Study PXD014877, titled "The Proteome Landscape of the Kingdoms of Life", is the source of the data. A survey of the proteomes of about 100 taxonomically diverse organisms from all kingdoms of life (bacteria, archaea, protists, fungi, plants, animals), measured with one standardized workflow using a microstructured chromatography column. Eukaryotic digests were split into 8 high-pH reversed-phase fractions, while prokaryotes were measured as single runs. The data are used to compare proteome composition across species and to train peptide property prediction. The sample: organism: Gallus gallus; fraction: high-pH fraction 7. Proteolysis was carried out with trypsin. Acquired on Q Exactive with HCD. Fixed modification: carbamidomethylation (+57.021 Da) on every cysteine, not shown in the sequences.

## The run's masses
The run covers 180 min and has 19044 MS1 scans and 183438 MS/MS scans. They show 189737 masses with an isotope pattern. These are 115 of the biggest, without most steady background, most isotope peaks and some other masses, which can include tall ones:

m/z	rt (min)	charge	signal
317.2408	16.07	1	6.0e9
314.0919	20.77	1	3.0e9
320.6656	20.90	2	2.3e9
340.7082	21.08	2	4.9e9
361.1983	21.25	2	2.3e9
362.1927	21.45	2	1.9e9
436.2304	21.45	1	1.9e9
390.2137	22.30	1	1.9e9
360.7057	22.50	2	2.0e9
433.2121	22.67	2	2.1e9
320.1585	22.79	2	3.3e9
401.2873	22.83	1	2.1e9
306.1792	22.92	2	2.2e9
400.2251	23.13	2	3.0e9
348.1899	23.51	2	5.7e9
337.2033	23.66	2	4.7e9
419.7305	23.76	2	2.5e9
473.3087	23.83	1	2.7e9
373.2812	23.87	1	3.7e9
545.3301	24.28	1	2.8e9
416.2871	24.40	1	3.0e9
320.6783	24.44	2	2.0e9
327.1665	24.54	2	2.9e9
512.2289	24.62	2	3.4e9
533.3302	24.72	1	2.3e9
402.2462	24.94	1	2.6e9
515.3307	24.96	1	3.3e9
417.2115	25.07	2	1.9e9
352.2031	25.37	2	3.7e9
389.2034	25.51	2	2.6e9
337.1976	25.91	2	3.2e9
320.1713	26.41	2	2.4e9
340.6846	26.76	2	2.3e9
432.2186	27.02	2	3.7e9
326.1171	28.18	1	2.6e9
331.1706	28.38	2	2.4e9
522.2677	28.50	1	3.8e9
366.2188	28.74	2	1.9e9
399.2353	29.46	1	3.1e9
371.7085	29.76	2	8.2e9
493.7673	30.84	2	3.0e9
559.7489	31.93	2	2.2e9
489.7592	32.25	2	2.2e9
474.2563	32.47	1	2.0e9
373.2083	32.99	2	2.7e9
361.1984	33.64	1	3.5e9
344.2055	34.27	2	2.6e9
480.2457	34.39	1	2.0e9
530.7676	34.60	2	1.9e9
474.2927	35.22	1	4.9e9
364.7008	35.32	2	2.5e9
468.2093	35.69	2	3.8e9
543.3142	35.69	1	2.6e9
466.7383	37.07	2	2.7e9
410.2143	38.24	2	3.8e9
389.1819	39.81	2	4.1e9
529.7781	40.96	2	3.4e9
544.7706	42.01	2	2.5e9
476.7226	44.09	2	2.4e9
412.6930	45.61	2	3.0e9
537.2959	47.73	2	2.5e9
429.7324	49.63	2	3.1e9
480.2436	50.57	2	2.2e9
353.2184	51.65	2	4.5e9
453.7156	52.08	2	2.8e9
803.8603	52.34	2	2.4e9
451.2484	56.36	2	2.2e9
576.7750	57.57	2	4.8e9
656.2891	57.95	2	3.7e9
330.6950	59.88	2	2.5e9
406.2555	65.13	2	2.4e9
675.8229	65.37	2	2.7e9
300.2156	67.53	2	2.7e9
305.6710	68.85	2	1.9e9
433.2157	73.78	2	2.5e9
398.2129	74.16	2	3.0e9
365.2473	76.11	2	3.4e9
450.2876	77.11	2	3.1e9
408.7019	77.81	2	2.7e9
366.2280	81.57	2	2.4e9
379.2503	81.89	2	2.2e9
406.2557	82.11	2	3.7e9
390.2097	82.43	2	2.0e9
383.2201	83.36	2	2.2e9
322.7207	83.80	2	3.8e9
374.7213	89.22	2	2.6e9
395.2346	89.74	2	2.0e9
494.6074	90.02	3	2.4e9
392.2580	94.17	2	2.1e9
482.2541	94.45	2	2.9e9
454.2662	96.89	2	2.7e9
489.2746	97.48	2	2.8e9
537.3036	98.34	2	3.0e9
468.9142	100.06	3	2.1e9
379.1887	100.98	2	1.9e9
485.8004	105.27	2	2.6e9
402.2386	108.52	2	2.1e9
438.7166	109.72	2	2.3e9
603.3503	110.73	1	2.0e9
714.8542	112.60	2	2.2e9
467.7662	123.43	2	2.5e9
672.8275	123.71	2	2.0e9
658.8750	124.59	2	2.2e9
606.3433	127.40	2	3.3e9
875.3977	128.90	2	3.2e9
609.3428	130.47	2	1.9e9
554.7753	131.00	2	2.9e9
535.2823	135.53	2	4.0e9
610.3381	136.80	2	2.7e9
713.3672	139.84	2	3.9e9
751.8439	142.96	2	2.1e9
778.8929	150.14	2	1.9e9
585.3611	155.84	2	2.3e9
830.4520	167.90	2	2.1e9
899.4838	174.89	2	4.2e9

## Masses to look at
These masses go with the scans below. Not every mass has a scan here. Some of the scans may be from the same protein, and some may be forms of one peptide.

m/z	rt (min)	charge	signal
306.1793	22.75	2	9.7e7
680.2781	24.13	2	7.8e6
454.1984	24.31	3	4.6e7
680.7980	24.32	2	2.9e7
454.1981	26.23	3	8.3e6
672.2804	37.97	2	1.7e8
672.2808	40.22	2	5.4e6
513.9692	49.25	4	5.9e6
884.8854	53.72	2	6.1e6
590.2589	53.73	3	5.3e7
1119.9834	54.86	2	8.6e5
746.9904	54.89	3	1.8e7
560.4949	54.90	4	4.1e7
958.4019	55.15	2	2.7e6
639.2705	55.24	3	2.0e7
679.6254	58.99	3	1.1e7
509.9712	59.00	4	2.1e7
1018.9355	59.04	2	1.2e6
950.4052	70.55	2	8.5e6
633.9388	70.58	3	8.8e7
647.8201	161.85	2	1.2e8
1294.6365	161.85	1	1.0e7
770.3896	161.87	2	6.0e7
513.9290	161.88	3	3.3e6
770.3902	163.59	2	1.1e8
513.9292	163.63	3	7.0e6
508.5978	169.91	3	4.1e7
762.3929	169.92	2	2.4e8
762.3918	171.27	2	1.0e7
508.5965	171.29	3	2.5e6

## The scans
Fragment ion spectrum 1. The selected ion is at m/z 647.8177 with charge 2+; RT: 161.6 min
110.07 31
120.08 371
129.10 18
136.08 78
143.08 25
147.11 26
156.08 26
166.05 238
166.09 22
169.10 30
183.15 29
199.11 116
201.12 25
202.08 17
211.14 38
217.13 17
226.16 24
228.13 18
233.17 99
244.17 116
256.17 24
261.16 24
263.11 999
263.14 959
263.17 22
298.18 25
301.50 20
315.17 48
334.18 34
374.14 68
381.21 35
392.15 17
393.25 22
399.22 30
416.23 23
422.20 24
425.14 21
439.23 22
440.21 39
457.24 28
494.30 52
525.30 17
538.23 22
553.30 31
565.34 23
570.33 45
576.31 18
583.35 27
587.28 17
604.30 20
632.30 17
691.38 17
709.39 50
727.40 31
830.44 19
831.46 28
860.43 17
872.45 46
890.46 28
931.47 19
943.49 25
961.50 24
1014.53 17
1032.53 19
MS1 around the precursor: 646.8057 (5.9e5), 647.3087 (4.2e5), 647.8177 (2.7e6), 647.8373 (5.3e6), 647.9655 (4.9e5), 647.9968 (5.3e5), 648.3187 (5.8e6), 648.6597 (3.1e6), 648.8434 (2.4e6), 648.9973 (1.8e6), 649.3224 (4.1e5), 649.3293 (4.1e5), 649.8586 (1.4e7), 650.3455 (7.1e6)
Interpretation: AALSNLFSVEPM(ox) (0.99)
Protein: Transferrin receptor protein 1 (TFRC, Q90997)
Peak assignments:
120.08: F immonium
143.08: b2
166.05: y1
199.11: y2-CH4SO
201.12: int LS
202.08: int SN
228.13: int NL
233.17: int LF-CO
256.17: b3
261.16: int LF
263.11: y2
315.17: int LSN
334.18: int FSV
374.14: y3-H2O
392.15: y3
439.23: b5-H2O
440.21: b5-NH3
457.24: b5
553.30: b6-NH3
570.33: b6
1014.53: b10-H2O
1032.53: b10

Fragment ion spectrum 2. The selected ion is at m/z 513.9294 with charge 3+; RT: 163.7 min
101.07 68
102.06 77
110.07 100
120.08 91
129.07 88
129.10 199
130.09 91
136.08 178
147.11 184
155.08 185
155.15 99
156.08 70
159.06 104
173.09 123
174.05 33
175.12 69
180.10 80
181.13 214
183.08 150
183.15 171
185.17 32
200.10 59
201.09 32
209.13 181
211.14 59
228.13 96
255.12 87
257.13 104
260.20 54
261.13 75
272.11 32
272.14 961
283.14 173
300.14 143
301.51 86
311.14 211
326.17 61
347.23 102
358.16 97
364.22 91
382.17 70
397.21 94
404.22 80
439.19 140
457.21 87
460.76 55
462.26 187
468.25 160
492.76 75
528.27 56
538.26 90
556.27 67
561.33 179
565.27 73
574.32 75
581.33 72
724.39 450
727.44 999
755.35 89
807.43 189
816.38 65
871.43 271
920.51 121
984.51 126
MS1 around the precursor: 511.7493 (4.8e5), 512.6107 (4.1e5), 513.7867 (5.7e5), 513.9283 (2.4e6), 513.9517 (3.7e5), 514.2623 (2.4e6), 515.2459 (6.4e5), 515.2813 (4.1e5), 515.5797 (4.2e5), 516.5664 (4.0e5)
Interpretation: EAGAAGVLM(ox)YVDSLK (0.99)
Protein: a variant or close relative of Transferrin receptor protein 1 (TFRC, Q90997)
Peak assignments:
102.06: a1
129.10: y1-H2O
130.09: y1-NH3
136.08: Y immonium
147.11: y1
173.09: a2
183.08: b2-H2O
200.10: int AGA
201.09: b2
228.13: int AGV
257.13: int GAAG
260.20: y2
311.14: b4-H2O
347.23: y3
382.17: b5-H2O
439.19: b6-H2O
457.21: b6
460.76: y8-CH4SO^2+
462.26: y4
492.76: y8^2+
528.27: a7
538.26: b7-H2O
556.27: b7
561.33: y5
724.39: y6
807.43: y7-CH4SO
871.43: y7
920.51: y8-CH4SO
984.51: y8

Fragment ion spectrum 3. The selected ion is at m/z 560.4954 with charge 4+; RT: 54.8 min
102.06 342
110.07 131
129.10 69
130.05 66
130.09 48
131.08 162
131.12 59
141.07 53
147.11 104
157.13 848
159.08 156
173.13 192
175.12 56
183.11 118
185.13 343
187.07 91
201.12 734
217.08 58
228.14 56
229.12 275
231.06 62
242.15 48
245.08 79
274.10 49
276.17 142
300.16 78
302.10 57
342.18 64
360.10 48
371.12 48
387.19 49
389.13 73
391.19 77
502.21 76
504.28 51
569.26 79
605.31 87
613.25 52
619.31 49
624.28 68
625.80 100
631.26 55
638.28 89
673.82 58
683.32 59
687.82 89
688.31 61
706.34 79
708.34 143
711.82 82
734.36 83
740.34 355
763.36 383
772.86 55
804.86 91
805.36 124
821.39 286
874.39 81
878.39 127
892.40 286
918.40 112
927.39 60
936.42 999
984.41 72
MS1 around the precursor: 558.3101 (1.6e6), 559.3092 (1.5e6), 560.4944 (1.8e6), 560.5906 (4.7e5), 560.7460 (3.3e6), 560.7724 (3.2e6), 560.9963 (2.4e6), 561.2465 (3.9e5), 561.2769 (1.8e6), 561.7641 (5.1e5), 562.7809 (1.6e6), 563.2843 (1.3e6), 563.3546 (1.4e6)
Interpretation: LSADDEEGGDIERPEHM(ox)HVS (0.99)
Protein: Transferrin receptor protein 1 (TFRC, Q90997)
Peak assignments:
102.06: E immonium
110.07: H immonium
173.13: a2
183.11: b2-H2O
201.12: b2
274.10: int SAD
302.10: int ADD
342.18: y3
360.10: int DDE
387.19: b4
389.13: int SADD
502.21: b5
569.26: y9^2+
613.25: b6-H2O
625.80: y10^2+
631.26: b6
683.32: y11^2+
708.34: y13-CH4SO^2+
711.82: y12^2+
740.34: y13^2+
772.86: y14-CH4SO^2+
804.86: y14^2+
805.36: y14^2+ isotope
984.41: y17^2+

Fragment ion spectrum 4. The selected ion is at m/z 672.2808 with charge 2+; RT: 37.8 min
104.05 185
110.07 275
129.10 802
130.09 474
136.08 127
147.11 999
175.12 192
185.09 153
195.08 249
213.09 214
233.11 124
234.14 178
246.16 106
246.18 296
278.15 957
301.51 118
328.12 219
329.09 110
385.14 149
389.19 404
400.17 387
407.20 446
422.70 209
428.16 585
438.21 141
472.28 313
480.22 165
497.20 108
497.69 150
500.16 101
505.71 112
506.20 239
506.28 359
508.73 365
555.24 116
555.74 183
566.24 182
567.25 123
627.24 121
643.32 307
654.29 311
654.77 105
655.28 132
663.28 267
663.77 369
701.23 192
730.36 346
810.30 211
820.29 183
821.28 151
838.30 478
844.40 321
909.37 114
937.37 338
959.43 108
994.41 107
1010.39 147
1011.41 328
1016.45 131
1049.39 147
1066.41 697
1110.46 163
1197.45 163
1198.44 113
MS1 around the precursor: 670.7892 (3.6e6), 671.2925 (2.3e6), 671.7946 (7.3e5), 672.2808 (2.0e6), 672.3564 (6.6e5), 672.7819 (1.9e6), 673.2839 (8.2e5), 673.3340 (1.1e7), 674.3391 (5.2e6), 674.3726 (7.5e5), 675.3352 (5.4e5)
Interpretation: (pyro)-QTDGDNSHVEMK (0.99)
Protein: Transferrin receptor protein 1 (TFRC, Q90997)
Peak assignments:
104.05: M immonium
110.07: H immonium
129.10: y1-H2O
130.09: y1-NH3
147.11: y1
185.09: a2
195.08: b2-H2O
213.09: b2
278.15: y2
328.12: b3
385.14: b4
389.19: y3-H2O
407.20: y3
422.70: y7^2+
438.21: int NSHV
480.22: y8^2+
500.16: b5
508.73: y9^2+
566.24: y10^2+
643.32: y5
663.28: prec-H2O^2+
663.77: prec-NH3^2+
701.23: b7
730.36: y6
810.30: a8
820.29: b8-H2O
821.28: b8-NH3
838.30: b8
844.40: y7
909.37: a9
937.37: b9
959.43: y8
1016.45: y9
1049.39: b10-NH3
1066.41: b10
1197.45: b11

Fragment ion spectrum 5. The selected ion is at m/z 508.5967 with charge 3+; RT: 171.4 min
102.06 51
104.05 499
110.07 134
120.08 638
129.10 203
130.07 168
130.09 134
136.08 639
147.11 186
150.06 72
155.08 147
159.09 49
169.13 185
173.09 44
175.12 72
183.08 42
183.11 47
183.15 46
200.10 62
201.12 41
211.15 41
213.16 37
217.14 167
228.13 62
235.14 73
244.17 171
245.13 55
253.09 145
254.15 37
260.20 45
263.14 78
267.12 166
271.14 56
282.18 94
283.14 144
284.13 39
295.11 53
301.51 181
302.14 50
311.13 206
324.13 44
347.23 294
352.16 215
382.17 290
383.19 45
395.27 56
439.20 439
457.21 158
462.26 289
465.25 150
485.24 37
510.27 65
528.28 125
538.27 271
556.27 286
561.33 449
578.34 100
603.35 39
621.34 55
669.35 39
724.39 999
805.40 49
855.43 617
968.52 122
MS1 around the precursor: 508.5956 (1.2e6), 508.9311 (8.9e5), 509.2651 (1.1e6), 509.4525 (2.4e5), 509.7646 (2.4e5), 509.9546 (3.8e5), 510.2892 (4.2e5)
Relative to scan 2, this peptide measures about 16.00 Da lighter. The peaks in common include scan 2's b6, b7, y1, y2, y3, y4, y5 and y6. Moved by the same mass: scan 2's y7 to 855.43, y8 to 968.52.
Interpretation: EAGAAGVLMYVDSLK (0.99)
Protein: a variant or close relative of Transferrin receptor protein 1 (TFRC, Q90997)
Peak assignments:
102.06: a1
104.05: M immonium
129.10: y1-H2O
130.09: y1-NH3
136.08: Y immonium
147.11: y1
173.09: a2
183.08: b2-H2O
183.11: int SL-H2O
200.10: int AGA
201.12: int SL
213.16: int VL
217.14: int LM-CO
228.13: int AGV
235.14: int YV-CO
245.13: int LM
260.20: y2
263.14: int YV
267.12: int MY-CO
271.14: int AGAA
284.13: int VDS-H2O
295.11: int MY
302.14: int VDS
311.13: b4-H2O
347.23: y3
382.17: b5-H2O
439.20: b6-H2O
457.21: b6
462.26: y4
528.28: a7
538.27: b7-H2O
556.27: b7
561.33: y5
669.35: b8
724.39: y6
855.43: y7
968.52: y8

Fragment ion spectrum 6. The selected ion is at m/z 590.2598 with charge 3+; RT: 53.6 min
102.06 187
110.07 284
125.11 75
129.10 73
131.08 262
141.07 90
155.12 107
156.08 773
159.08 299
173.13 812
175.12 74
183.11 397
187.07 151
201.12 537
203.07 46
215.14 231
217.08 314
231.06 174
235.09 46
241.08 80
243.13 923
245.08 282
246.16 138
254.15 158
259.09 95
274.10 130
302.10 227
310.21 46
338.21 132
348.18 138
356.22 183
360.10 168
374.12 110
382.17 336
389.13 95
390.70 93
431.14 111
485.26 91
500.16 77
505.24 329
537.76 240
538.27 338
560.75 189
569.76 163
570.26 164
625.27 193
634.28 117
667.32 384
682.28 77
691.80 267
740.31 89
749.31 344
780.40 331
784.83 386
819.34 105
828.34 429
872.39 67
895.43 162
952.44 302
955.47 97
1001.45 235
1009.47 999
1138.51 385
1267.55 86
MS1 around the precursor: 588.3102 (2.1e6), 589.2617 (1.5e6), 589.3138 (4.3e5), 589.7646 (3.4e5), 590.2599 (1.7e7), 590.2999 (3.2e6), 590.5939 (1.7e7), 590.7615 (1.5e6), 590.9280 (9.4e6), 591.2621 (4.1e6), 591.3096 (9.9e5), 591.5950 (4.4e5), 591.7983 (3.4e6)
Compared with scan 3, this peptide measures about 470.19 Da lighter. The peaks in common include scan 3's b2. Moved by the same mass, divided by the ion's charge: scan 3's y10^2+ to 390.70 (y6^2+ here), y13^2+ to 505.24 (y9^2+ here), y14^2+ to 569.76 (y10^2+ here), y17^2+ to 749.31 (y13^2+ here).
Interpretation: LSADDEEGGDIERPEH (0.99)
Protein: Transferrin receptor protein 1 (TFRC, Q90997)
Peak assignments:
102.06: E immonium
110.07: H immonium
131.08: int SA-CO
141.07: int SA-H2O
156.08: y1
159.08: int SA
173.13: a2
183.11: b2-H2O
187.07: int AD
201.12: b2
203.07: int DD-CO
215.14: int IE-CO
217.08: int DE-CO
231.06: int DD
241.08: int EE-H2O
243.13: int IE
245.08: int DE
254.15: b3-H2O
259.09: int EE
274.10: int SAD
302.10: int ADD
360.10: int DDE
374.12: int DEE
382.17: y3
389.13: int SADD
390.70: y6^2+
431.14: int ADDE
505.24: y9^2+
538.27: y4
560.75: y10-H2O^2+
569.76: y10^2+
570.26: y10^2+ isotope
625.27: y11-H2O^2+
634.28: y11^2+
667.32: y5
691.80: y12^2+
740.31: y13-H2O^2+
749.31: y13^2+
780.40: y6
784.83: y14^2+
819.34: y15-H2O^2+
828.34: y15^2+
895.43: y7
952.44: y8
1009.47: y9
1138.51: y10
1267.55: y11

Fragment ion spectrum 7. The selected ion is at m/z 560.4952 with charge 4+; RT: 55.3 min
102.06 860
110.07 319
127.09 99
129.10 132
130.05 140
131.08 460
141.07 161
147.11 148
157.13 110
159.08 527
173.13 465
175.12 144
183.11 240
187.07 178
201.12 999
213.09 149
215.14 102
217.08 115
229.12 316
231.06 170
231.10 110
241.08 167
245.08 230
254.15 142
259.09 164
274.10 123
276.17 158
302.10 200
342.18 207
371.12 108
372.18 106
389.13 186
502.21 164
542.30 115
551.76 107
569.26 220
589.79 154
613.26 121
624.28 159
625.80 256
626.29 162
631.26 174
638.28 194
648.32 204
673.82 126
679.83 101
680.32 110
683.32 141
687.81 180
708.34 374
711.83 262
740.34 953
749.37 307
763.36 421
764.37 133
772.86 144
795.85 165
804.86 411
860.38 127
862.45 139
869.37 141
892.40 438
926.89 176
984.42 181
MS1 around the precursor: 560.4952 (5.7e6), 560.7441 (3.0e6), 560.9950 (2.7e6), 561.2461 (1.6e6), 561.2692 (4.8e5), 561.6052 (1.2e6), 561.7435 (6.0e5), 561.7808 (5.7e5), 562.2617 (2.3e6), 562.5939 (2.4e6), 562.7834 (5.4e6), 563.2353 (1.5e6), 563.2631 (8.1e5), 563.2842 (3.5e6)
The same precursor as scan 3. Shared peaks include that scan's y3, y9^2+, y10^2+, y11^2+, y12^2+, y13^2+, y14^2+ and y17^2+.
Interpretation: LSADDEEGGDIERPEHM(ox)HVS (0.99)
Protein: Transferrin receptor protein 1 (TFRC, Q90997)
Peak assignments:
102.06: E immonium
110.07: H immonium
173.13: a2
183.11: b2-H2O
201.12: b2
254.15: b3-H2O
274.10: int SAD
302.10: int ADD
342.18: y3
389.13: int SADD
502.21: b5
569.26: y9^2+
613.26: b6-H2O
625.80: y10^2+
631.26: b6
679.83: y12-CH4SO^2+
683.32: y11^2+
708.34: y13-CH4SO^2+
711.83: y12^2+
740.34: y13^2+
772.86: y14-CH4SO^2+
795.85: y14-H2O^2+
804.86: y14^2+
860.38: y15-H2O^2+
869.37: y15^2+
926.89: y16^2+
984.42: y17^2+

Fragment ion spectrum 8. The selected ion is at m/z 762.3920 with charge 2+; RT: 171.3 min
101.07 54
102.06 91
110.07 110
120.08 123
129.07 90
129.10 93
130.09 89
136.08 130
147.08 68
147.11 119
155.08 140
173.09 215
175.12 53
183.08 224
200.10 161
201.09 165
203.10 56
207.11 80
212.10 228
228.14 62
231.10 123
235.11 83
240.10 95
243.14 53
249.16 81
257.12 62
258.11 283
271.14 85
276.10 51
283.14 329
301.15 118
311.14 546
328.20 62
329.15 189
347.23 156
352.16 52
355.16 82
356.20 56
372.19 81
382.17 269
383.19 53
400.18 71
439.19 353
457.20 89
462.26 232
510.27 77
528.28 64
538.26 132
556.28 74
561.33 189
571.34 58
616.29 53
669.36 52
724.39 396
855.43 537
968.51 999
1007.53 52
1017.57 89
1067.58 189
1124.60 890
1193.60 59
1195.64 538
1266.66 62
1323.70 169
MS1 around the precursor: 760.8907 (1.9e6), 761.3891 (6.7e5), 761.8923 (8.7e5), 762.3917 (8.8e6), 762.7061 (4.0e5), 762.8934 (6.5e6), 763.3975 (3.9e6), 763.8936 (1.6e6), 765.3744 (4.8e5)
Same neutral mass as scan 5, at another charge and at about the same time. Shared peaks include scan 5's b8, y1, y3, y4, y5, y6, y7 and y8.
Interpretation: EAGAAGVLMYVDSLK (0.99)
Protein: a variant or close relative of Transferrin receptor protein 1 (TFRC, Q90997)
Peak assignments:
101.07: int AG-CO
102.06: a1
129.07: int AG
129.10: y1-H2O
130.09: y1-NH3
136.08: Y immonium
147.11: y1
173.09: a2
183.08: b2-H2O
200.10: int AGA
201.09: b2
228.14: int AGV
240.10: b3-H2O
257.12: int GAAG
258.11: b3
271.14: int AGAA
301.15: a4
311.14: b4-H2O
329.15: b4
347.23: y3
372.19: a5
382.17: b5-H2O
400.18: b5
439.19: b6-H2O
457.20: b6
462.26: y4
528.28: a7
538.26: b7-H2O
556.28: b7
561.33: y5
669.36: b8
724.39: y6
855.43: y7
968.51: y8
1067.58: y9
1124.60: y10
1195.64: y11
1323.70: y13

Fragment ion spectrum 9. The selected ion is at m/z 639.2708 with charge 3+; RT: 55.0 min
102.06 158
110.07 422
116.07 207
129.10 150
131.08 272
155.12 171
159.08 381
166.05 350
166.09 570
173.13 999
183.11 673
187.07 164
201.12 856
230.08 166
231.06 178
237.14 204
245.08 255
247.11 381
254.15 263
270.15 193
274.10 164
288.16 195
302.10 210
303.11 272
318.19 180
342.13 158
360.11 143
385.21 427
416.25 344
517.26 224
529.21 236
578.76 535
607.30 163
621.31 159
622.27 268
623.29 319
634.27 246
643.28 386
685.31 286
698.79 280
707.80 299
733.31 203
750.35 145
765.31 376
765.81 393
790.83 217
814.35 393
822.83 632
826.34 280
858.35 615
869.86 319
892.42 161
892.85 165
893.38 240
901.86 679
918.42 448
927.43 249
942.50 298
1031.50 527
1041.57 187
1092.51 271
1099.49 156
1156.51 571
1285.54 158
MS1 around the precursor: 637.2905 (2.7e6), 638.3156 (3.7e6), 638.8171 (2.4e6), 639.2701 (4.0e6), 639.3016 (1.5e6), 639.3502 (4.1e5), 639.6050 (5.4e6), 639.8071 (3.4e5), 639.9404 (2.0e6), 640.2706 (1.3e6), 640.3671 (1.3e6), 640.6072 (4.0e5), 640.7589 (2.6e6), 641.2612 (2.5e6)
Compared with scan 7, the neutral mass is about 323.16 Da lighter. The peaks in common include that scan's b2. Moved by the same mass, divided by the ion's charge: that scan's y13^2+ to 578.76 (y10^2+ here), y14^2+ to 643.28 (y11^2+ here), y15^2+ to 707.80 (y12^2+ here), y16^2+ to 765.31 (y13^2+ here), y17^2+ to 822.83 (y14^2+ here).
Interpretation: LSADDEEGGDIERPEHM(ox) (0.99)
Protein: Transferrin receptor protein 1 (TFRC, Q90997)
Peak assignments:
102.06: E immonium
110.07: H immonium
131.08: int SA-CO
159.08: int SA
166.05: y1
173.13: a2
183.11: b2-H2O
187.07: int AD
201.12: b2
231.06: int DD
245.08: int DE
254.15: b3-H2O
274.10: int SAD
302.10: int ADD
303.11: y2
360.11: int DDE
529.21: y4
578.76: y10^2+
621.31: y5-CH4SO
634.27: y11-H2O^2+
643.28: y11^2+
685.31: y5
698.79: y12-H2O^2+
707.80: y12^2+
733.31: y13-CH4SO^2+
750.35: y6-CH4SO
765.31: y13^2+
765.81: y13^2+ isotope
790.83: y14-CH4SO^2+
814.35: y6
822.83: y14^2+
826.34: y15-CH4SO^2+
858.35: y15^2+
869.86: y16-CH4SO^2+
892.85: y16-H2O^2+
901.86: y16^2+
927.43: y7
1092.51: y10-CH4SO
1099.49: y9
1156.51: y10
1285.54: y11

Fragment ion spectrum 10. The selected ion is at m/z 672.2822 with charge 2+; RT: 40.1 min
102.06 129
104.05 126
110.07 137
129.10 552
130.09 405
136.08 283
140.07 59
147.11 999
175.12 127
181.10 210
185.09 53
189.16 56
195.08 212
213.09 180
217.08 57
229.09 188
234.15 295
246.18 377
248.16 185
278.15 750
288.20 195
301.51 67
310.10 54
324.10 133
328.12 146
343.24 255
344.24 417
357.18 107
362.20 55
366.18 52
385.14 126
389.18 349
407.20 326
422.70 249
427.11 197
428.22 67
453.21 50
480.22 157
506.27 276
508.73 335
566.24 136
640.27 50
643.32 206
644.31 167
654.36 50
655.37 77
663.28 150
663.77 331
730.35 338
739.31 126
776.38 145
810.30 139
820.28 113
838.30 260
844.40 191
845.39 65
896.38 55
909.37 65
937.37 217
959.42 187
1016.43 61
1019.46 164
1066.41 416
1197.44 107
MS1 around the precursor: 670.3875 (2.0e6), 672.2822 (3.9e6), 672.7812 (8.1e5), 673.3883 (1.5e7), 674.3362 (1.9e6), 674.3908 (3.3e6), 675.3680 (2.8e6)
The same precursor as scan 4, but 2 min later. Shared peaks include scan 4's y6, y7, y7^2+, y8, y8^2+, y9, y9^2+ and y10^2+.
Interpretation: (pyro)-QTDGDNSHVEMK (0.99)
Protein: Transferrin receptor protein 1 (TFRC, Q90997)
Peak assignments:
102.06: E immonium
104.05: M immonium
110.07: H immonium
129.10: y1-H2O
130.09: y1-NH3
147.11: y1
185.09: a2
195.08: b2-H2O
213.09: b2
217.08: int TD
278.15: y2
310.10: b3-H2O
328.12: b3
366.18: int HVE
385.14: b4
389.18: y3-H2O
407.20: y3
422.70: y7^2+
453.21: int SHVE
480.22: y8^2+
506.27: y4
508.73: y9^2+
566.24: y10^2+
643.32: y5
663.28: prec-H2O^2+
663.77: prec-NH3^2+
730.35: y6
810.30: a8
820.28: b8-H2O
838.30: b8
844.40: y7
909.37: a9
937.37: b9
959.42: y8
1016.43: y9
1066.41: b10
1197.44: b11

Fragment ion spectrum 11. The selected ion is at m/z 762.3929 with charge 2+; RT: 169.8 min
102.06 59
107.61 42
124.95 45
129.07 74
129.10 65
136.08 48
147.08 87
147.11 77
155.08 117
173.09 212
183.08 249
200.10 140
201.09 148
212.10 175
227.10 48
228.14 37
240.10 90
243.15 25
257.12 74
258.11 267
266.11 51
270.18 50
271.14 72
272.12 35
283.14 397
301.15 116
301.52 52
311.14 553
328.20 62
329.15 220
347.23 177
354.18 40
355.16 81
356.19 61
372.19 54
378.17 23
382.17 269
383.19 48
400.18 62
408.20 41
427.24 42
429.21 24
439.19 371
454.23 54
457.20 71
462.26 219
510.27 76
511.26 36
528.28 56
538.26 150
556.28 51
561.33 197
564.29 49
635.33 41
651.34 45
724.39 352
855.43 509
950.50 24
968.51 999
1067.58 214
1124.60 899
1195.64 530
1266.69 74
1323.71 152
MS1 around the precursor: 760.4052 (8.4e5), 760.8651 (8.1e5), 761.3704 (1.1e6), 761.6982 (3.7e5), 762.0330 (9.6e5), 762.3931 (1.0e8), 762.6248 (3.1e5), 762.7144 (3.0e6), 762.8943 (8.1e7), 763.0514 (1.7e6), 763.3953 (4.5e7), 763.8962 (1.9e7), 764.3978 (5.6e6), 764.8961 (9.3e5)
The same precursor as scan 8, but 2 min earlier. Recurring here: that scan's y5, y6, y7, y8, y9, y10, y11 and y13.
Interpretation: EAGAAGVLMYVDSLK (0.99)
Protein: a variant or close relative of Transferrin receptor protein 1 (TFRC, Q90997)
Peak assignments:
102.06: a1
129.07: int AG
129.10: y1-H2O
136.08: Y immonium
147.11: y1
173.09: a2
183.08: b2-H2O
200.10: int AGA
201.09: b2
228.14: int AGV
240.10: b3-H2O
257.12: int GAAG
258.11: b3
270.18: int GVL
271.14: int AGAA
301.15: a4
311.14: b4-H2O
329.15: b4
347.23: y3
372.19: a5
378.17: int YVD
382.17: b5-H2O
400.18: b5
408.20: int LMY
429.21: a6
439.19: b6-H2O
457.20: b6
462.26: y4
528.28: a7
538.26: b7-H2O
556.28: b7
561.33: y5
651.34: b8-H2O
724.39: y6
855.43: y7
950.50: y8-H2O
968.51: y8
1067.58: y9
1124.60: y10
1195.64: y11
1266.69: y12
1323.71: y13

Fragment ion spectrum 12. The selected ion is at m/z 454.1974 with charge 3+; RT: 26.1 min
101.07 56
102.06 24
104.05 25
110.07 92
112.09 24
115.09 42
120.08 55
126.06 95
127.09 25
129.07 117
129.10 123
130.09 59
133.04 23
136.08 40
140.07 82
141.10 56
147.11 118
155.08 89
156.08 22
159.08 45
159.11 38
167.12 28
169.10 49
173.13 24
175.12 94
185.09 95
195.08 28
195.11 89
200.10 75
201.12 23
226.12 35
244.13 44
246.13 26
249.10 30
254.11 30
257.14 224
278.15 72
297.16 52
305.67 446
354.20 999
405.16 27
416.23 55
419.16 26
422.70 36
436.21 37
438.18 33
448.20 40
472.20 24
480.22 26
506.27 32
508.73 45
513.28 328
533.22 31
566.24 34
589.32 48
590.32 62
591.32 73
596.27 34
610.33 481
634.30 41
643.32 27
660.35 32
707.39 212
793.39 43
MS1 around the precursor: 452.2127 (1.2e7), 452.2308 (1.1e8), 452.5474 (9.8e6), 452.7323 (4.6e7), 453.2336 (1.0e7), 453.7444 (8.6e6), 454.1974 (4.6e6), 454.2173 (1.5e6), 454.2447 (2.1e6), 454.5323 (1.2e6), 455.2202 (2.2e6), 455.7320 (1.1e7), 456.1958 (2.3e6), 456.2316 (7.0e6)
Compared with scan 10, this peptide measures about 17.02 Da heavier. The peaks in common include scan 10's y1, y2, y4, y5, y7^2+, y8^2+, y9^2+ and y10^2+.
Interpretation: QTDGDNSHVEMK (0.90)
Protein: Transferrin receptor protein 1 (TFRC, Q90997)
Peak assignments:
101.07: a1
102.06: E immonium
104.05: M immonium
110.07: H immonium
129.10: y1-H2O
130.09: y1-NH3
147.11: y1
278.15: y2
419.16: b8-H2O^2+
422.70: y7^2+
448.20: prec-H2O^3+
480.22: y8^2+
506.27: y4
508.73: y9^2+
533.22: b10-H2O^2+
566.24: y10^2+
643.32: y5

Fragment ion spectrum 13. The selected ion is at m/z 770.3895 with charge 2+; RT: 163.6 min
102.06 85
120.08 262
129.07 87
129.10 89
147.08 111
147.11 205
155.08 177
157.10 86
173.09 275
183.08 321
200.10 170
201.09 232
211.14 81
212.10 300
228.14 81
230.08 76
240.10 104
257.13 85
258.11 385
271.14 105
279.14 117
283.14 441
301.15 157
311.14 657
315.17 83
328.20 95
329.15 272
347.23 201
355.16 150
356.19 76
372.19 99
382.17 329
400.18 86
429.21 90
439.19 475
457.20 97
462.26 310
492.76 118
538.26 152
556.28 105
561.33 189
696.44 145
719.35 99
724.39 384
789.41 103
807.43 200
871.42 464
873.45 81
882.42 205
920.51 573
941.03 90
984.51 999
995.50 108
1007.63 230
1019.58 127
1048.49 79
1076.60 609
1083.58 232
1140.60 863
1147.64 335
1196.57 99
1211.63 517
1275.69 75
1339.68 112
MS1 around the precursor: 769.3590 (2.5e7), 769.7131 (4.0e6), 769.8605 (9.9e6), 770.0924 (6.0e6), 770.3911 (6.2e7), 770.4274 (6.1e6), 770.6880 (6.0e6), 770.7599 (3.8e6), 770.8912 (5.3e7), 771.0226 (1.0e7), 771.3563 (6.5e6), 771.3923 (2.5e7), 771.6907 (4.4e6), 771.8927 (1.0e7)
The same neutral mass as scan 2, in a different charge state and at about the same time. Shared peaks include that scan's y1, y3, y4, y5, y6, y7, y8 and y8^2+.
Interpretation: EAGAAGVLM(ox)YVDSLK (0.99)
Protein: a variant or close relative of Transferrin receptor protein 1 (TFRC, Q90997)
Peak assignments:
102.06: a1
129.07: int AG
129.10: y1-H2O
147.11: y1
157.10: int GV
173.09: a2
183.08: b2-H2O
200.10: int AGA
201.09: b2
228.14: int AGV
240.10: b3-H2O
257.13: int GAAG
258.11: b3
271.14: int AGAA
301.15: a4
311.14: b4-H2O
329.15: b4
347.23: y3
372.19: a5
382.17: b5-H2O
400.18: b5
429.21: a6
439.19: b6-H2O
457.20: b6
462.26: y4
492.76: y8^2+
538.26: b7-H2O
556.28: b7
561.33: y5
724.39: y6
807.43: y7-CH4SO
871.42: y7
920.51: y8-CH4SO
984.51: y8
1019.58: y9-CH4SO
1076.60: y10-CH4SO
1083.58: y9
1140.60: y10
1147.64: y11-CH4SO
1211.63: y11
1275.69: y13-CH4SO

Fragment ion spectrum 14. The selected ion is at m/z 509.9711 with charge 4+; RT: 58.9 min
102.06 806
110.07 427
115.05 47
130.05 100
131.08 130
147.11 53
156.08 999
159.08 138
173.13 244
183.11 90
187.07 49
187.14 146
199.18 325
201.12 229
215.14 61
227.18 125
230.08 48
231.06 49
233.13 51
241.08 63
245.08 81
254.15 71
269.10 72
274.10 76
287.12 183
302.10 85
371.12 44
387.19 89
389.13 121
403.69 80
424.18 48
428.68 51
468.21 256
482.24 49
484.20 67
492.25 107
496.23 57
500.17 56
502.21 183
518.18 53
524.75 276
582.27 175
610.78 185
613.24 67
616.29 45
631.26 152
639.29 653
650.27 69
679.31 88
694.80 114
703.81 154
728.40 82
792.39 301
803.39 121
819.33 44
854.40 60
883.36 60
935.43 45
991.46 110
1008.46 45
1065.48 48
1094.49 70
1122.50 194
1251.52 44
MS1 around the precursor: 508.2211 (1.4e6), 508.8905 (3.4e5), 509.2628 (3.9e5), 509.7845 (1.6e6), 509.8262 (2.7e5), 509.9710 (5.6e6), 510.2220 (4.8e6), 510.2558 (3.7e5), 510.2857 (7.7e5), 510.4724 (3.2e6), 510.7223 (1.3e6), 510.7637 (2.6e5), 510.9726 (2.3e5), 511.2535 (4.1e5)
Relative to scan 6, the neutral mass is about 268.10 Da heavier. The peaks in common include that scan's b2 and y1. Moved by the same mass, divided by the ion's charge: that scan's y3 to 650.27 (y5 here), y5 to 935.43 (y7 here), y6^2+ to 524.75 (y8^2+ here), y9^2+ to 639.29 (y11^2+ here), y10^2+ to 703.81 (y12^2+ here).
Interpretation: LSADDEEGGDIERPEHMH (0.99)
Protein: Transferrin receptor protein 1 (TFRC, Q90997)
Peak assignments:
102.06: E immonium
110.07: H immonium
115.05: int GG
131.08: int SA-CO
156.08: y1
159.08: int SA
173.13: a2
183.11: b2-H2O
187.07: int AD
201.12: b2
230.08: int GGD
231.06: int DD
245.08: int DE
254.15: b3-H2O
269.10: y2-H2O
274.10: int SAD
287.12: y2
302.10: int ADD
387.19: b4
389.13: int SADD
403.69: y6^2+
424.18: y3
468.21: y7^2+
484.20: b5-H2O
502.21: b5
524.75: y8^2+
582.27: y9^2+
610.78: y10^2+
613.24: b6-H2O
631.26: b6
639.29: y11^2+
650.27: y5
694.80: y12-H2O^2+
703.81: y12^2+
883.36: y15^2+
935.43: y7

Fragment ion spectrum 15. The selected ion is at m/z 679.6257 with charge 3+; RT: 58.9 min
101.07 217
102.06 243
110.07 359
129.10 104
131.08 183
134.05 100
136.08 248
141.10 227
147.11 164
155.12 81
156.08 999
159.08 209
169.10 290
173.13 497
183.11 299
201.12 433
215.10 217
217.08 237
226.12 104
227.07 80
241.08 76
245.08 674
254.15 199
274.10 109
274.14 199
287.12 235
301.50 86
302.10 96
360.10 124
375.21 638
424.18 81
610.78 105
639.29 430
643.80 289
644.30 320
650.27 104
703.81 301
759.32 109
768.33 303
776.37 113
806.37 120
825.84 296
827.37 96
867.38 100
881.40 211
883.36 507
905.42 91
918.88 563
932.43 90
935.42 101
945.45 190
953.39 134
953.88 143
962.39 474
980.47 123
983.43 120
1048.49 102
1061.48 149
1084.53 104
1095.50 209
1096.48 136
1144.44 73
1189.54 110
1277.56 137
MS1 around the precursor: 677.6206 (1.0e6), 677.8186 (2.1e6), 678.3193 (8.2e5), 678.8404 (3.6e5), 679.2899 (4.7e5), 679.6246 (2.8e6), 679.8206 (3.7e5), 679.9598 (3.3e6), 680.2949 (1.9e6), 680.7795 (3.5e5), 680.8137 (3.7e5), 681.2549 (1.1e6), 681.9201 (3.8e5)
Same neutral mass as scan 14, in a different charge state and at about the same time. The peaks in common include scan 14's y2, y3, y5, y7, y10^2+, y11^2+, y12^2+ and y15^2+.
Interpretation: LSADDEEGGDIERPEHMH (0.99)
Protein: Transferrin receptor protein 1 (TFRC, Q90997)
Peak assignments:
102.06: E immonium
110.07: H immonium
131.08: int SA-CO
156.08: y1
159.08: int SA
173.13: a2
183.11: b2-H2O
201.12: b2
217.08: int DE-CO
227.07: int DE-H2O
245.08: int DE
254.15: b3-H2O
274.10: int SAD
287.12: y2
302.10: int ADD
360.10: int DDE
424.18: y3
610.78: y10^2+
639.29: y11^2+
650.27: y5
703.81: y12^2+
759.32: y13-H2O^2+
768.33: y13^2+
806.37: y6
825.84: y14^2+
883.36: y15^2+
918.88: y16^2+
935.42: y7
953.39: y17-H2O^2+
953.88: y17-NH3^2+
962.39: y17^2+
1277.56: y11

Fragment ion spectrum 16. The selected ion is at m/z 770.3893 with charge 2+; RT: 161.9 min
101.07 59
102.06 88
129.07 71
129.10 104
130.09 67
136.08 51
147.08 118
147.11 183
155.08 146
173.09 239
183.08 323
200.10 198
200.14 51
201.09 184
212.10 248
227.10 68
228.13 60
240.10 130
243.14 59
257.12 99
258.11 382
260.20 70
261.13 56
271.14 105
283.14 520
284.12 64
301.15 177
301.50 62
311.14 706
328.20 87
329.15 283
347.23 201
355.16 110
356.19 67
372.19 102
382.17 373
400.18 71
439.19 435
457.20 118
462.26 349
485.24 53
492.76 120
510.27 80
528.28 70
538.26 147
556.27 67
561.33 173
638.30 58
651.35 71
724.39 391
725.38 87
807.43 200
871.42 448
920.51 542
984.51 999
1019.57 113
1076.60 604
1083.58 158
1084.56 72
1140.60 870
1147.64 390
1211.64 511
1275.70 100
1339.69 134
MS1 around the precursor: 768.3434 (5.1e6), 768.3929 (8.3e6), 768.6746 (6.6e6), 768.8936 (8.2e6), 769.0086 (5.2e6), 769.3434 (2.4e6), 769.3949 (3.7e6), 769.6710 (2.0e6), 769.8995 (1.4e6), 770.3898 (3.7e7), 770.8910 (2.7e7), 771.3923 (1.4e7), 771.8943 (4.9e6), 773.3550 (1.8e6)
The same precursor as scan 13, but 2 min earlier. Shared peaks include scan 13's y5, y6, y7, y8, y8^2+, y9, y10 and y11.
Interpretation: EAGAAGVLM(ox)YVDSLK (0.99)
Protein: a variant or close relative of Transferrin receptor protein 1 (TFRC, Q90997)
Peak assignments:
101.07: int AG-CO
102.06: a1
129.07: int AG
129.10: y1-H2O
130.09: y1-NH3
136.08: Y immonium
147.11: y1
173.09: a2
183.08: b2-H2O
200.10: int AGA
201.09: b2
228.13: int AGV
240.10: b3-H2O
257.12: int GAAG
258.11: b3
260.20: y2
261.13: int LM(ox)
271.14: int AGAA
301.15: a4
311.14: b4-H2O
329.15: b4
347.23: y3
372.19: a5
382.17: b5-H2O
400.18: b5
439.19: b6-H2O
457.20: b6
462.26: y4
492.76: y8^2+
528.28: a7
538.26: b7-H2O
556.27: b7
561.33: y5
651.35: b8-H2O
724.39: y6
807.43: y7-CH4SO
871.42: y7
920.51: y8-CH4SO
984.51: y8
1019.57: y9-CH4SO
1076.60: y10-CH4SO
1083.58: y9
1140.60: y10
1147.64: y11-CH4SO
1211.64: y11
1275.70: y13-CH4SO
1339.69: y13

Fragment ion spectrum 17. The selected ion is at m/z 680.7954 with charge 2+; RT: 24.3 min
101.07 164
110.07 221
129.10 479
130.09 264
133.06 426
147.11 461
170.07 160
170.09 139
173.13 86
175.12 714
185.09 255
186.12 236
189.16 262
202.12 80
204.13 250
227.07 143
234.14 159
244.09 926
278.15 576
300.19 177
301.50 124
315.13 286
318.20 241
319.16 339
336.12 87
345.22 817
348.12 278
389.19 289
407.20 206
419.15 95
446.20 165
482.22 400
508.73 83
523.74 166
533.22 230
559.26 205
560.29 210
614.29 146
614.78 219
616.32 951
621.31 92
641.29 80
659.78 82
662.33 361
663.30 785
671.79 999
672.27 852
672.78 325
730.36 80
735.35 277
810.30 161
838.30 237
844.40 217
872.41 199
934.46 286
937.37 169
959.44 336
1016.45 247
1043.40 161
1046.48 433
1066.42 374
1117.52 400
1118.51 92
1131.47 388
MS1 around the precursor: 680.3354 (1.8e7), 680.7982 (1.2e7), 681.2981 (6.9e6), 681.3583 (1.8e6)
Same neutral mass as scan 12, at another charge, but 2 min earlier. Shared peaks include scan 12's y1, y2 and y9^2+.
Interpretation: QTDGDNSHVEMK (0.99)
Protein: Transferrin receptor protein 1 (TFRC, Q90997)
Peak assignments:
101.07: a1
110.07: H immonium
129.10: y1-H2O
130.09: y1-NH3
147.11: y1
202.12: a2
278.15: y2
389.19: y3-H2O
407.20: y3
419.15: b8-H2O^2+
508.73: y9^2+
533.22: b10-H2O^2+
671.79: prec-H2O^2+
672.27: prec-NH3^2+
730.36: y6
838.30: b8-NH3
844.40: y7
937.37: b9-NH3
959.44: y8
1016.45: y9
1066.42: b10-NH3
1131.47: y10

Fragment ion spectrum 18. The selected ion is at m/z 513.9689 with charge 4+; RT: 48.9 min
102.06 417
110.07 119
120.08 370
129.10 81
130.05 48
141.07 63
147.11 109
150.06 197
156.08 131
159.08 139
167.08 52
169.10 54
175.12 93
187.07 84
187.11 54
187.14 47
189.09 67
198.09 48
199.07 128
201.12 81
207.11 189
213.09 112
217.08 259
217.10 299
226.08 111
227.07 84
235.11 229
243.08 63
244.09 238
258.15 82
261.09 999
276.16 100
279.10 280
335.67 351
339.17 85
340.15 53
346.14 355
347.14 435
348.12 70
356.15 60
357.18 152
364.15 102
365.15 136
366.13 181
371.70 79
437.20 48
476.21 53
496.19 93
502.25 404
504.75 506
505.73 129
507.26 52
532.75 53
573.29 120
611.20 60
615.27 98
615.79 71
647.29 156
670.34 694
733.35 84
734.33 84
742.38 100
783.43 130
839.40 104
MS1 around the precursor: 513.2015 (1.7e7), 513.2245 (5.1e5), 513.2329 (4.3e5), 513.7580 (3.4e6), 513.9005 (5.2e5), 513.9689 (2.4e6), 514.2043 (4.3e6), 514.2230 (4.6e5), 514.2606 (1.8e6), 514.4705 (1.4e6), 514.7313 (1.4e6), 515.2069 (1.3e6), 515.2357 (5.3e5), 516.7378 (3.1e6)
Compared with scan 14, the neutral mass is about 15.99 Da heavier. The peaks in common include that scan's b2 and y1. Shifted by that mass, divided by the ion's charge: scan 14's y7^2+ to 476.21, y8^2+ to 532.75, y11^2+ to 647.29.
Interpretation: LSADDEEGGDIERPEHM(ox)H (0.75)
Protein: Transferrin receptor protein 1 (TFRC, Q90997), if the peptide is right
Peak assignments:
102.06: E immonium
110.07: H immonium
156.08: y1
201.12: b2
476.21: y7^2+
532.75: y8^2+
647.29: y11^2+

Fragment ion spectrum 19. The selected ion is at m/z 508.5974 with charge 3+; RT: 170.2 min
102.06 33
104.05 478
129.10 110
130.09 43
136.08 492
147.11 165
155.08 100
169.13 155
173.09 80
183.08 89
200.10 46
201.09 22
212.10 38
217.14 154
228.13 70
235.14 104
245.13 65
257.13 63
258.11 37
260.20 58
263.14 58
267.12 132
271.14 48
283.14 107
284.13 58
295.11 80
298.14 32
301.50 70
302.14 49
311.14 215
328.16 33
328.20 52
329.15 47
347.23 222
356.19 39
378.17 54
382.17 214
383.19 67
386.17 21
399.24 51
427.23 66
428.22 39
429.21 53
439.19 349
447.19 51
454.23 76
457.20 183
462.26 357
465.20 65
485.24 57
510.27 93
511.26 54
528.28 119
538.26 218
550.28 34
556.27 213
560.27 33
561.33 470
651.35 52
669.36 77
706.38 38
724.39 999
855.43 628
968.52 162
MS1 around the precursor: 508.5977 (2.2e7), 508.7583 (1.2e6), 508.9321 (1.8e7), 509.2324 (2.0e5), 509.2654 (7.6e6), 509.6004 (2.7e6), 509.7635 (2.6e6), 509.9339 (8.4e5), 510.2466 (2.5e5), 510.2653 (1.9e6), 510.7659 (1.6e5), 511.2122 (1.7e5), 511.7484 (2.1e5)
The same neutral mass as scan 11, at another charge and at about the same time. Shared peaks include scan 11's b7, y1, y3, y4, y5, y6, y7 and y8.
Interpretation: EAGAAGVLMYVDSLK (0.99)
Protein: a variant or close relative of Transferrin receptor protein 1 (TFRC, Q90997)
Peak assignments:
102.06: a1
104.05: M immonium
129.10: y1-H2O
130.09: y1-NH3
136.08: Y immonium
147.11: y1
173.09: a2
183.08: b2-H2O
200.10: int AGA
201.09: b2
217.14: int LM-CO
228.13: int AGV
235.14: int YV-CO
245.13: int LM
257.13: int GAAG
258.11: b3
260.20: y2
263.14: int YV
267.12: int MY-CO
271.14: int AGAA
284.13: int VDS-H2O
295.11: int MY
302.14: int VDS
311.14: b4-H2O
329.15: b4
347.23: y3
378.17: int YVD
382.17: b5-H2O
428.22: y7^2+
429.21: a6
439.19: b6-H2O
457.20: b6
462.26: y4
465.20: int YVDS
528.28: a7
538.26: b7-H2O
556.27: b7
561.33: y5
651.35: b8-H2O
669.36: b8
706.38: y6-H2O
724.39: y6
855.43: y7
968.52: y8

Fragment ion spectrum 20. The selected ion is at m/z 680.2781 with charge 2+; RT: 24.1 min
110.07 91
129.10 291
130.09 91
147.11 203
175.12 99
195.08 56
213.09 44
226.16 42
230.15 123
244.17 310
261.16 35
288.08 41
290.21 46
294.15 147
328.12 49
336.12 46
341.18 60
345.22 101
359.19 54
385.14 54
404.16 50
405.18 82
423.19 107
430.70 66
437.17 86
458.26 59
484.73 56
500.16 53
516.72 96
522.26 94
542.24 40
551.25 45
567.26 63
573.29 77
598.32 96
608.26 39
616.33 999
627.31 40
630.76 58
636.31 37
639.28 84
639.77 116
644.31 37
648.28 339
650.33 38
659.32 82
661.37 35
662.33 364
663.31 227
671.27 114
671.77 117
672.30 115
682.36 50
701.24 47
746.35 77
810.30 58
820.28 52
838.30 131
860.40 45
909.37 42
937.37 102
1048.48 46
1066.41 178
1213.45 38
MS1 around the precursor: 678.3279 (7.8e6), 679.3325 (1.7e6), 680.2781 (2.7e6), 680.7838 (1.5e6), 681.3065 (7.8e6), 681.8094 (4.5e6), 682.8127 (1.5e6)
Against scan 10, the neutral mass is about 15.99 Da heavier. The peaks in common include that scan's b2, b3, b4, b8, b9, b10 and y1. Moved by the same mass: that scan's b11 to 1213.45, y2 to 294.15, y3 to 423.19, y4 to 522.26, y5 to 659.32.
Interpretation: (pyro)-QTDGDNSHVEM(ox)K (0.99)
Protein: Transferrin receptor protein 1 (TFRC, Q90997)
Peak assignments:
110.07: H immonium
129.10: y1-H2O
130.09: y1-NH3
147.11: y1
195.08: b2-H2O
213.09: b2
230.15: y2-CH4SO
288.08: int DGD
294.15: y2
328.12: b3
359.19: y3-CH4SO
385.14: b4
405.18: y3-H2O
423.19: y3
430.70: y7^2+
458.26: y4-CH4SO
484.73: y9-CH4SO^2+
500.16: b5
516.72: y9^2+
522.26: y4
648.28: prec-CH4SO^2+
659.32: y5
671.27: prec-H2O^2+
671.77: prec-NH3^2+
701.24: b7
746.35: y6
838.30: b8
860.40: y7
909.37: a9
937.37: b9
1066.41: b10
1213.45: b11

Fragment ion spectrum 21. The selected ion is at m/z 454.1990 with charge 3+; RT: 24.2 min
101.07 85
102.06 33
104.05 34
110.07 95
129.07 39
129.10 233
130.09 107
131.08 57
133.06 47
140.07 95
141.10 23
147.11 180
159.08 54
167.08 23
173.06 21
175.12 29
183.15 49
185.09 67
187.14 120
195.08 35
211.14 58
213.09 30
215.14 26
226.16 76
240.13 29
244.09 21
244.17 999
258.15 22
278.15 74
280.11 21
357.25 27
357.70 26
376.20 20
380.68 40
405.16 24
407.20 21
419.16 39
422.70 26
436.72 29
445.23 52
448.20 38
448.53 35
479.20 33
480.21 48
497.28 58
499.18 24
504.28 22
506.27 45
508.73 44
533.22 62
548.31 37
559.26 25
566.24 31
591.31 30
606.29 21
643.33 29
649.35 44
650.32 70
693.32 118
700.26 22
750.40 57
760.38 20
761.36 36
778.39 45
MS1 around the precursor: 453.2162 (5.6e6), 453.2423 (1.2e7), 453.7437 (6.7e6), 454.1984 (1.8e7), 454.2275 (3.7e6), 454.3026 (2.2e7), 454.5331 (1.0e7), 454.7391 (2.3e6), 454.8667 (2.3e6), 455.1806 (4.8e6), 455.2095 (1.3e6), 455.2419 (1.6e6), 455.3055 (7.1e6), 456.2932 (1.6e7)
Same neutral mass as scan 17, at another charge and at about the same time. The peaks in common include scan 17's y1, y2, y3 and y9^2+.
Interpretation: QTDGDNSHVEMK (0.99)
Protein: Transferrin receptor protein 1 (TFRC, Q90997)
Peak assignments:
101.07: a1
102.06: E immonium
104.05: M immonium
110.07: H immonium
129.10: y1-H2O
130.09: y1-NH3
147.11: y1
213.09: b2-NH3
278.15: y2
407.20: y3
419.16: b8-H2O^2+
422.70: y7^2+
448.20: prec-H2O^3+
448.53: prec-NH3^3+
480.21: y8^2+
499.18: b5-H2O
506.27: y4
508.73: y9^2+
533.22: b10-H2O^2+
566.24: y10^2+
643.33: y5
700.26: b7-H2O

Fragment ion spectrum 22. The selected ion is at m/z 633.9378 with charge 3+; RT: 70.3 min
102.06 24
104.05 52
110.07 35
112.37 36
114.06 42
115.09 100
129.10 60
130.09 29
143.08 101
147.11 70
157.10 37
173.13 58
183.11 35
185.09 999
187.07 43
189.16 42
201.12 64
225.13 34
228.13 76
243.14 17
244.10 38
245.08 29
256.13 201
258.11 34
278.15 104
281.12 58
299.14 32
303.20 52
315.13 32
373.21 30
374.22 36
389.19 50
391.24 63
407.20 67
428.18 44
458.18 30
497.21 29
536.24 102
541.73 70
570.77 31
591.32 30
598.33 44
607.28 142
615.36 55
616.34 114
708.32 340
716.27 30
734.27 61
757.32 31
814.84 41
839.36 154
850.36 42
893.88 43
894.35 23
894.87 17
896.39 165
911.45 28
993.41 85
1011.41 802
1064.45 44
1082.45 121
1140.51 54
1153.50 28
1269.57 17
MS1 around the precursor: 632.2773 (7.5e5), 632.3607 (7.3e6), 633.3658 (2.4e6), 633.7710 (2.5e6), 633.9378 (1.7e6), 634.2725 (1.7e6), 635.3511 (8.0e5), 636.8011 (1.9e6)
Relative to scan 9, the neutral mass is about 16.00 Da lighter. Recurring here: that scan's b2. Shifted by that mass, divided by the ion's charge: that scan's y7 to 911.45, y10 to 1140.51, y10^2+ to 570.77, y11 to 1269.57, y13^2+ to 757.32.
Interpretation: LSADDEEGGDIERPEHM (0.90)
Protein: Transferrin receptor protein 1 (TFRC, Q90997)
Peak assignments:
102.06: E immonium
104.05: M immonium
110.07: H immonium
173.13: a2
183.11: b2-H2O
201.12: b2
570.77: y10^2+
757.32: y13^2+
814.84: y14^2+
850.36: y15^2+
893.88: y16^2+
911.45: y7
1140.51: y10
1269.57: y11

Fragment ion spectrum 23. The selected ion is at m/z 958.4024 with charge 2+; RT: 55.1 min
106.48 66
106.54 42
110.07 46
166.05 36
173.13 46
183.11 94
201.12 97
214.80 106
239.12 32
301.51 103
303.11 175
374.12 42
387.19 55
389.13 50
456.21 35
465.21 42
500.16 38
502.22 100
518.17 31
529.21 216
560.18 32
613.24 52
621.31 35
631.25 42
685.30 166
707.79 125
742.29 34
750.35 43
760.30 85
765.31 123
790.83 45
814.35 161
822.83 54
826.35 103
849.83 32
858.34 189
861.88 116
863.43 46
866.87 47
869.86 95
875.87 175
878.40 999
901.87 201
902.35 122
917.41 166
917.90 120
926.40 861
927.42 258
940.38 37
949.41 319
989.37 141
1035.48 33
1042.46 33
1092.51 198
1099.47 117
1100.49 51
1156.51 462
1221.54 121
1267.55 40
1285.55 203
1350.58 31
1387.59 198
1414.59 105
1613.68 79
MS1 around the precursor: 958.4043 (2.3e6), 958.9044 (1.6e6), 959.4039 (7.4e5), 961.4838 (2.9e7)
Same neutral mass as scan 9, at another charge and at about the same time. Shared peaks include that scan's y9, y10, y11, y12^2+, y13^2+, y14^2+, y15^2+ and y16^2+.
Interpretation: LSADDEEGGDIERPEHM(ox) (0.99)
Protein: Transferrin receptor protein 1 (TFRC, Q90997)
Peak assignments:
110.07: H immonium
166.05: y1
173.13: a2
183.11: b2-H2O
201.12: b2
239.12: y2-CH4SO
303.11: y2
374.12: int DEE
387.19: b4
389.13: int SADD
465.21: y4-CH4SO
502.22: b5
529.21: y4
613.24: b6-H2O
621.31: y5-CH4SO
631.25: b6
685.30: y5
707.79: y12^2+
742.29: b7-H2O
750.35: y6-CH4SO
760.30: b7
765.31: y13^2+
790.83: y14-CH4SO^2+
814.35: y6
822.83: y14^2+
826.35: y15-CH4SO^2+
849.83: y15-NH3^2+
858.34: y15^2+
863.43: y7-CH4SO
866.87: b16-H2O^2+
869.86: y16-CH4SO^2+
875.87: b16^2+
901.87: y16^2+
926.40: prec-CH4SO^2+
927.42: y7
949.41: prec-H2O^2+
989.37: b10
1035.48: y9-CH4SO
1042.46: y8
1092.51: y10-CH4SO
1099.47: y9
1156.51: y10
1267.55: y11-H2O
1285.55: y11
1387.59: b13
1414.59: y12
1613.68: b15

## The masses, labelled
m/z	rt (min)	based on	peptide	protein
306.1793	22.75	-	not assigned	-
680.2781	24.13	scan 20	(pyro)-QTDGDNSHVEM(ox)K	TFRC
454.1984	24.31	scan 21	QTDGDNSHVEMK	TFRC
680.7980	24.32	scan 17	QTDGDNSHVEMK	TFRC
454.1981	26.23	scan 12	QTDGDNSHVEMK	TFRC
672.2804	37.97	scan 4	(pyro)-QTDGDNSHVEMK	TFRC
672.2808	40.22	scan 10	(pyro)-QTDGDNSHVEMK	TFRC
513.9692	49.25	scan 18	LSADDEEGGDIERPEHM(ox)H (uncertain)	TFRC, if the peptide is right
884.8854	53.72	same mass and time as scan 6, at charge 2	LSADDEEGGDIERPEH	TFRC
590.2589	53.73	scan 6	LSADDEEGGDIERPEH	TFRC
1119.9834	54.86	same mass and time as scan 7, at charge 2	LSADDEEGGDIERPEHM(ox)HVS	TFRC
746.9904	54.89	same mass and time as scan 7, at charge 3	LSADDEEGGDIERPEHM(ox)HVS	TFRC
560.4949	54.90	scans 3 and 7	LSADDEEGGDIERPEHM(ox)HVS	TFRC
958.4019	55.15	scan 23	LSADDEEGGDIERPEHM(ox)	TFRC
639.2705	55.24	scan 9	LSADDEEGGDIERPEHM(ox)	TFRC
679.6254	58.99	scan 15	LSADDEEGGDIERPEHMH	TFRC
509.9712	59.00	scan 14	LSADDEEGGDIERPEHMH	TFRC
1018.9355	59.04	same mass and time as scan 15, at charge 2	LSADDEEGGDIERPEHMH	TFRC
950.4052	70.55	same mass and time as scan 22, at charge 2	LSADDEEGGDIERPEHM	TFRC
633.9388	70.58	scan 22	LSADDEEGGDIERPEHM	TFRC
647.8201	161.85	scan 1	AALSNLFSVEPM(ox)	TFRC
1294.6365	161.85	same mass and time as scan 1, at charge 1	AALSNLFSVEPM(ox)	TFRC
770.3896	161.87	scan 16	EAGAAGVLM(ox)YVDSLK	a variant or close relative of TFRC
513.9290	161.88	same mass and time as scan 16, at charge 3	EAGAAGVLM(ox)YVDSLK	a variant or close relative of TFRC
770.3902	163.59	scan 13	EAGAAGVLM(ox)YVDSLK	a variant or close relative of TFRC
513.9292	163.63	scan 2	EAGAAGVLM(ox)YVDSLK	a variant or close relative of TFRC
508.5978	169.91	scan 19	EAGAAGVLMYVDSLK	a variant or close relative of TFRC
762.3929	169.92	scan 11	EAGAAGVLMYVDSLK	a variant or close relative of TFRC
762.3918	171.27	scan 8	EAGAAGVLMYVDSLK	a variant or close relative of TFRC
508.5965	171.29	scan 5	EAGAAGVLMYVDSLK	a variant or close relative of TFRC

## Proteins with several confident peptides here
- Scans 1, 2, 3, 4, 5, 6, 7, 8, 9, 10, 11, 12, 13, 14, 15, 16, 17, 19, 20, 21, 22 and 23: 7 peptides of Transferrin receptor protein 1 (TFRC, Q90997) or of its close relatives. Scan 18 may belong here too.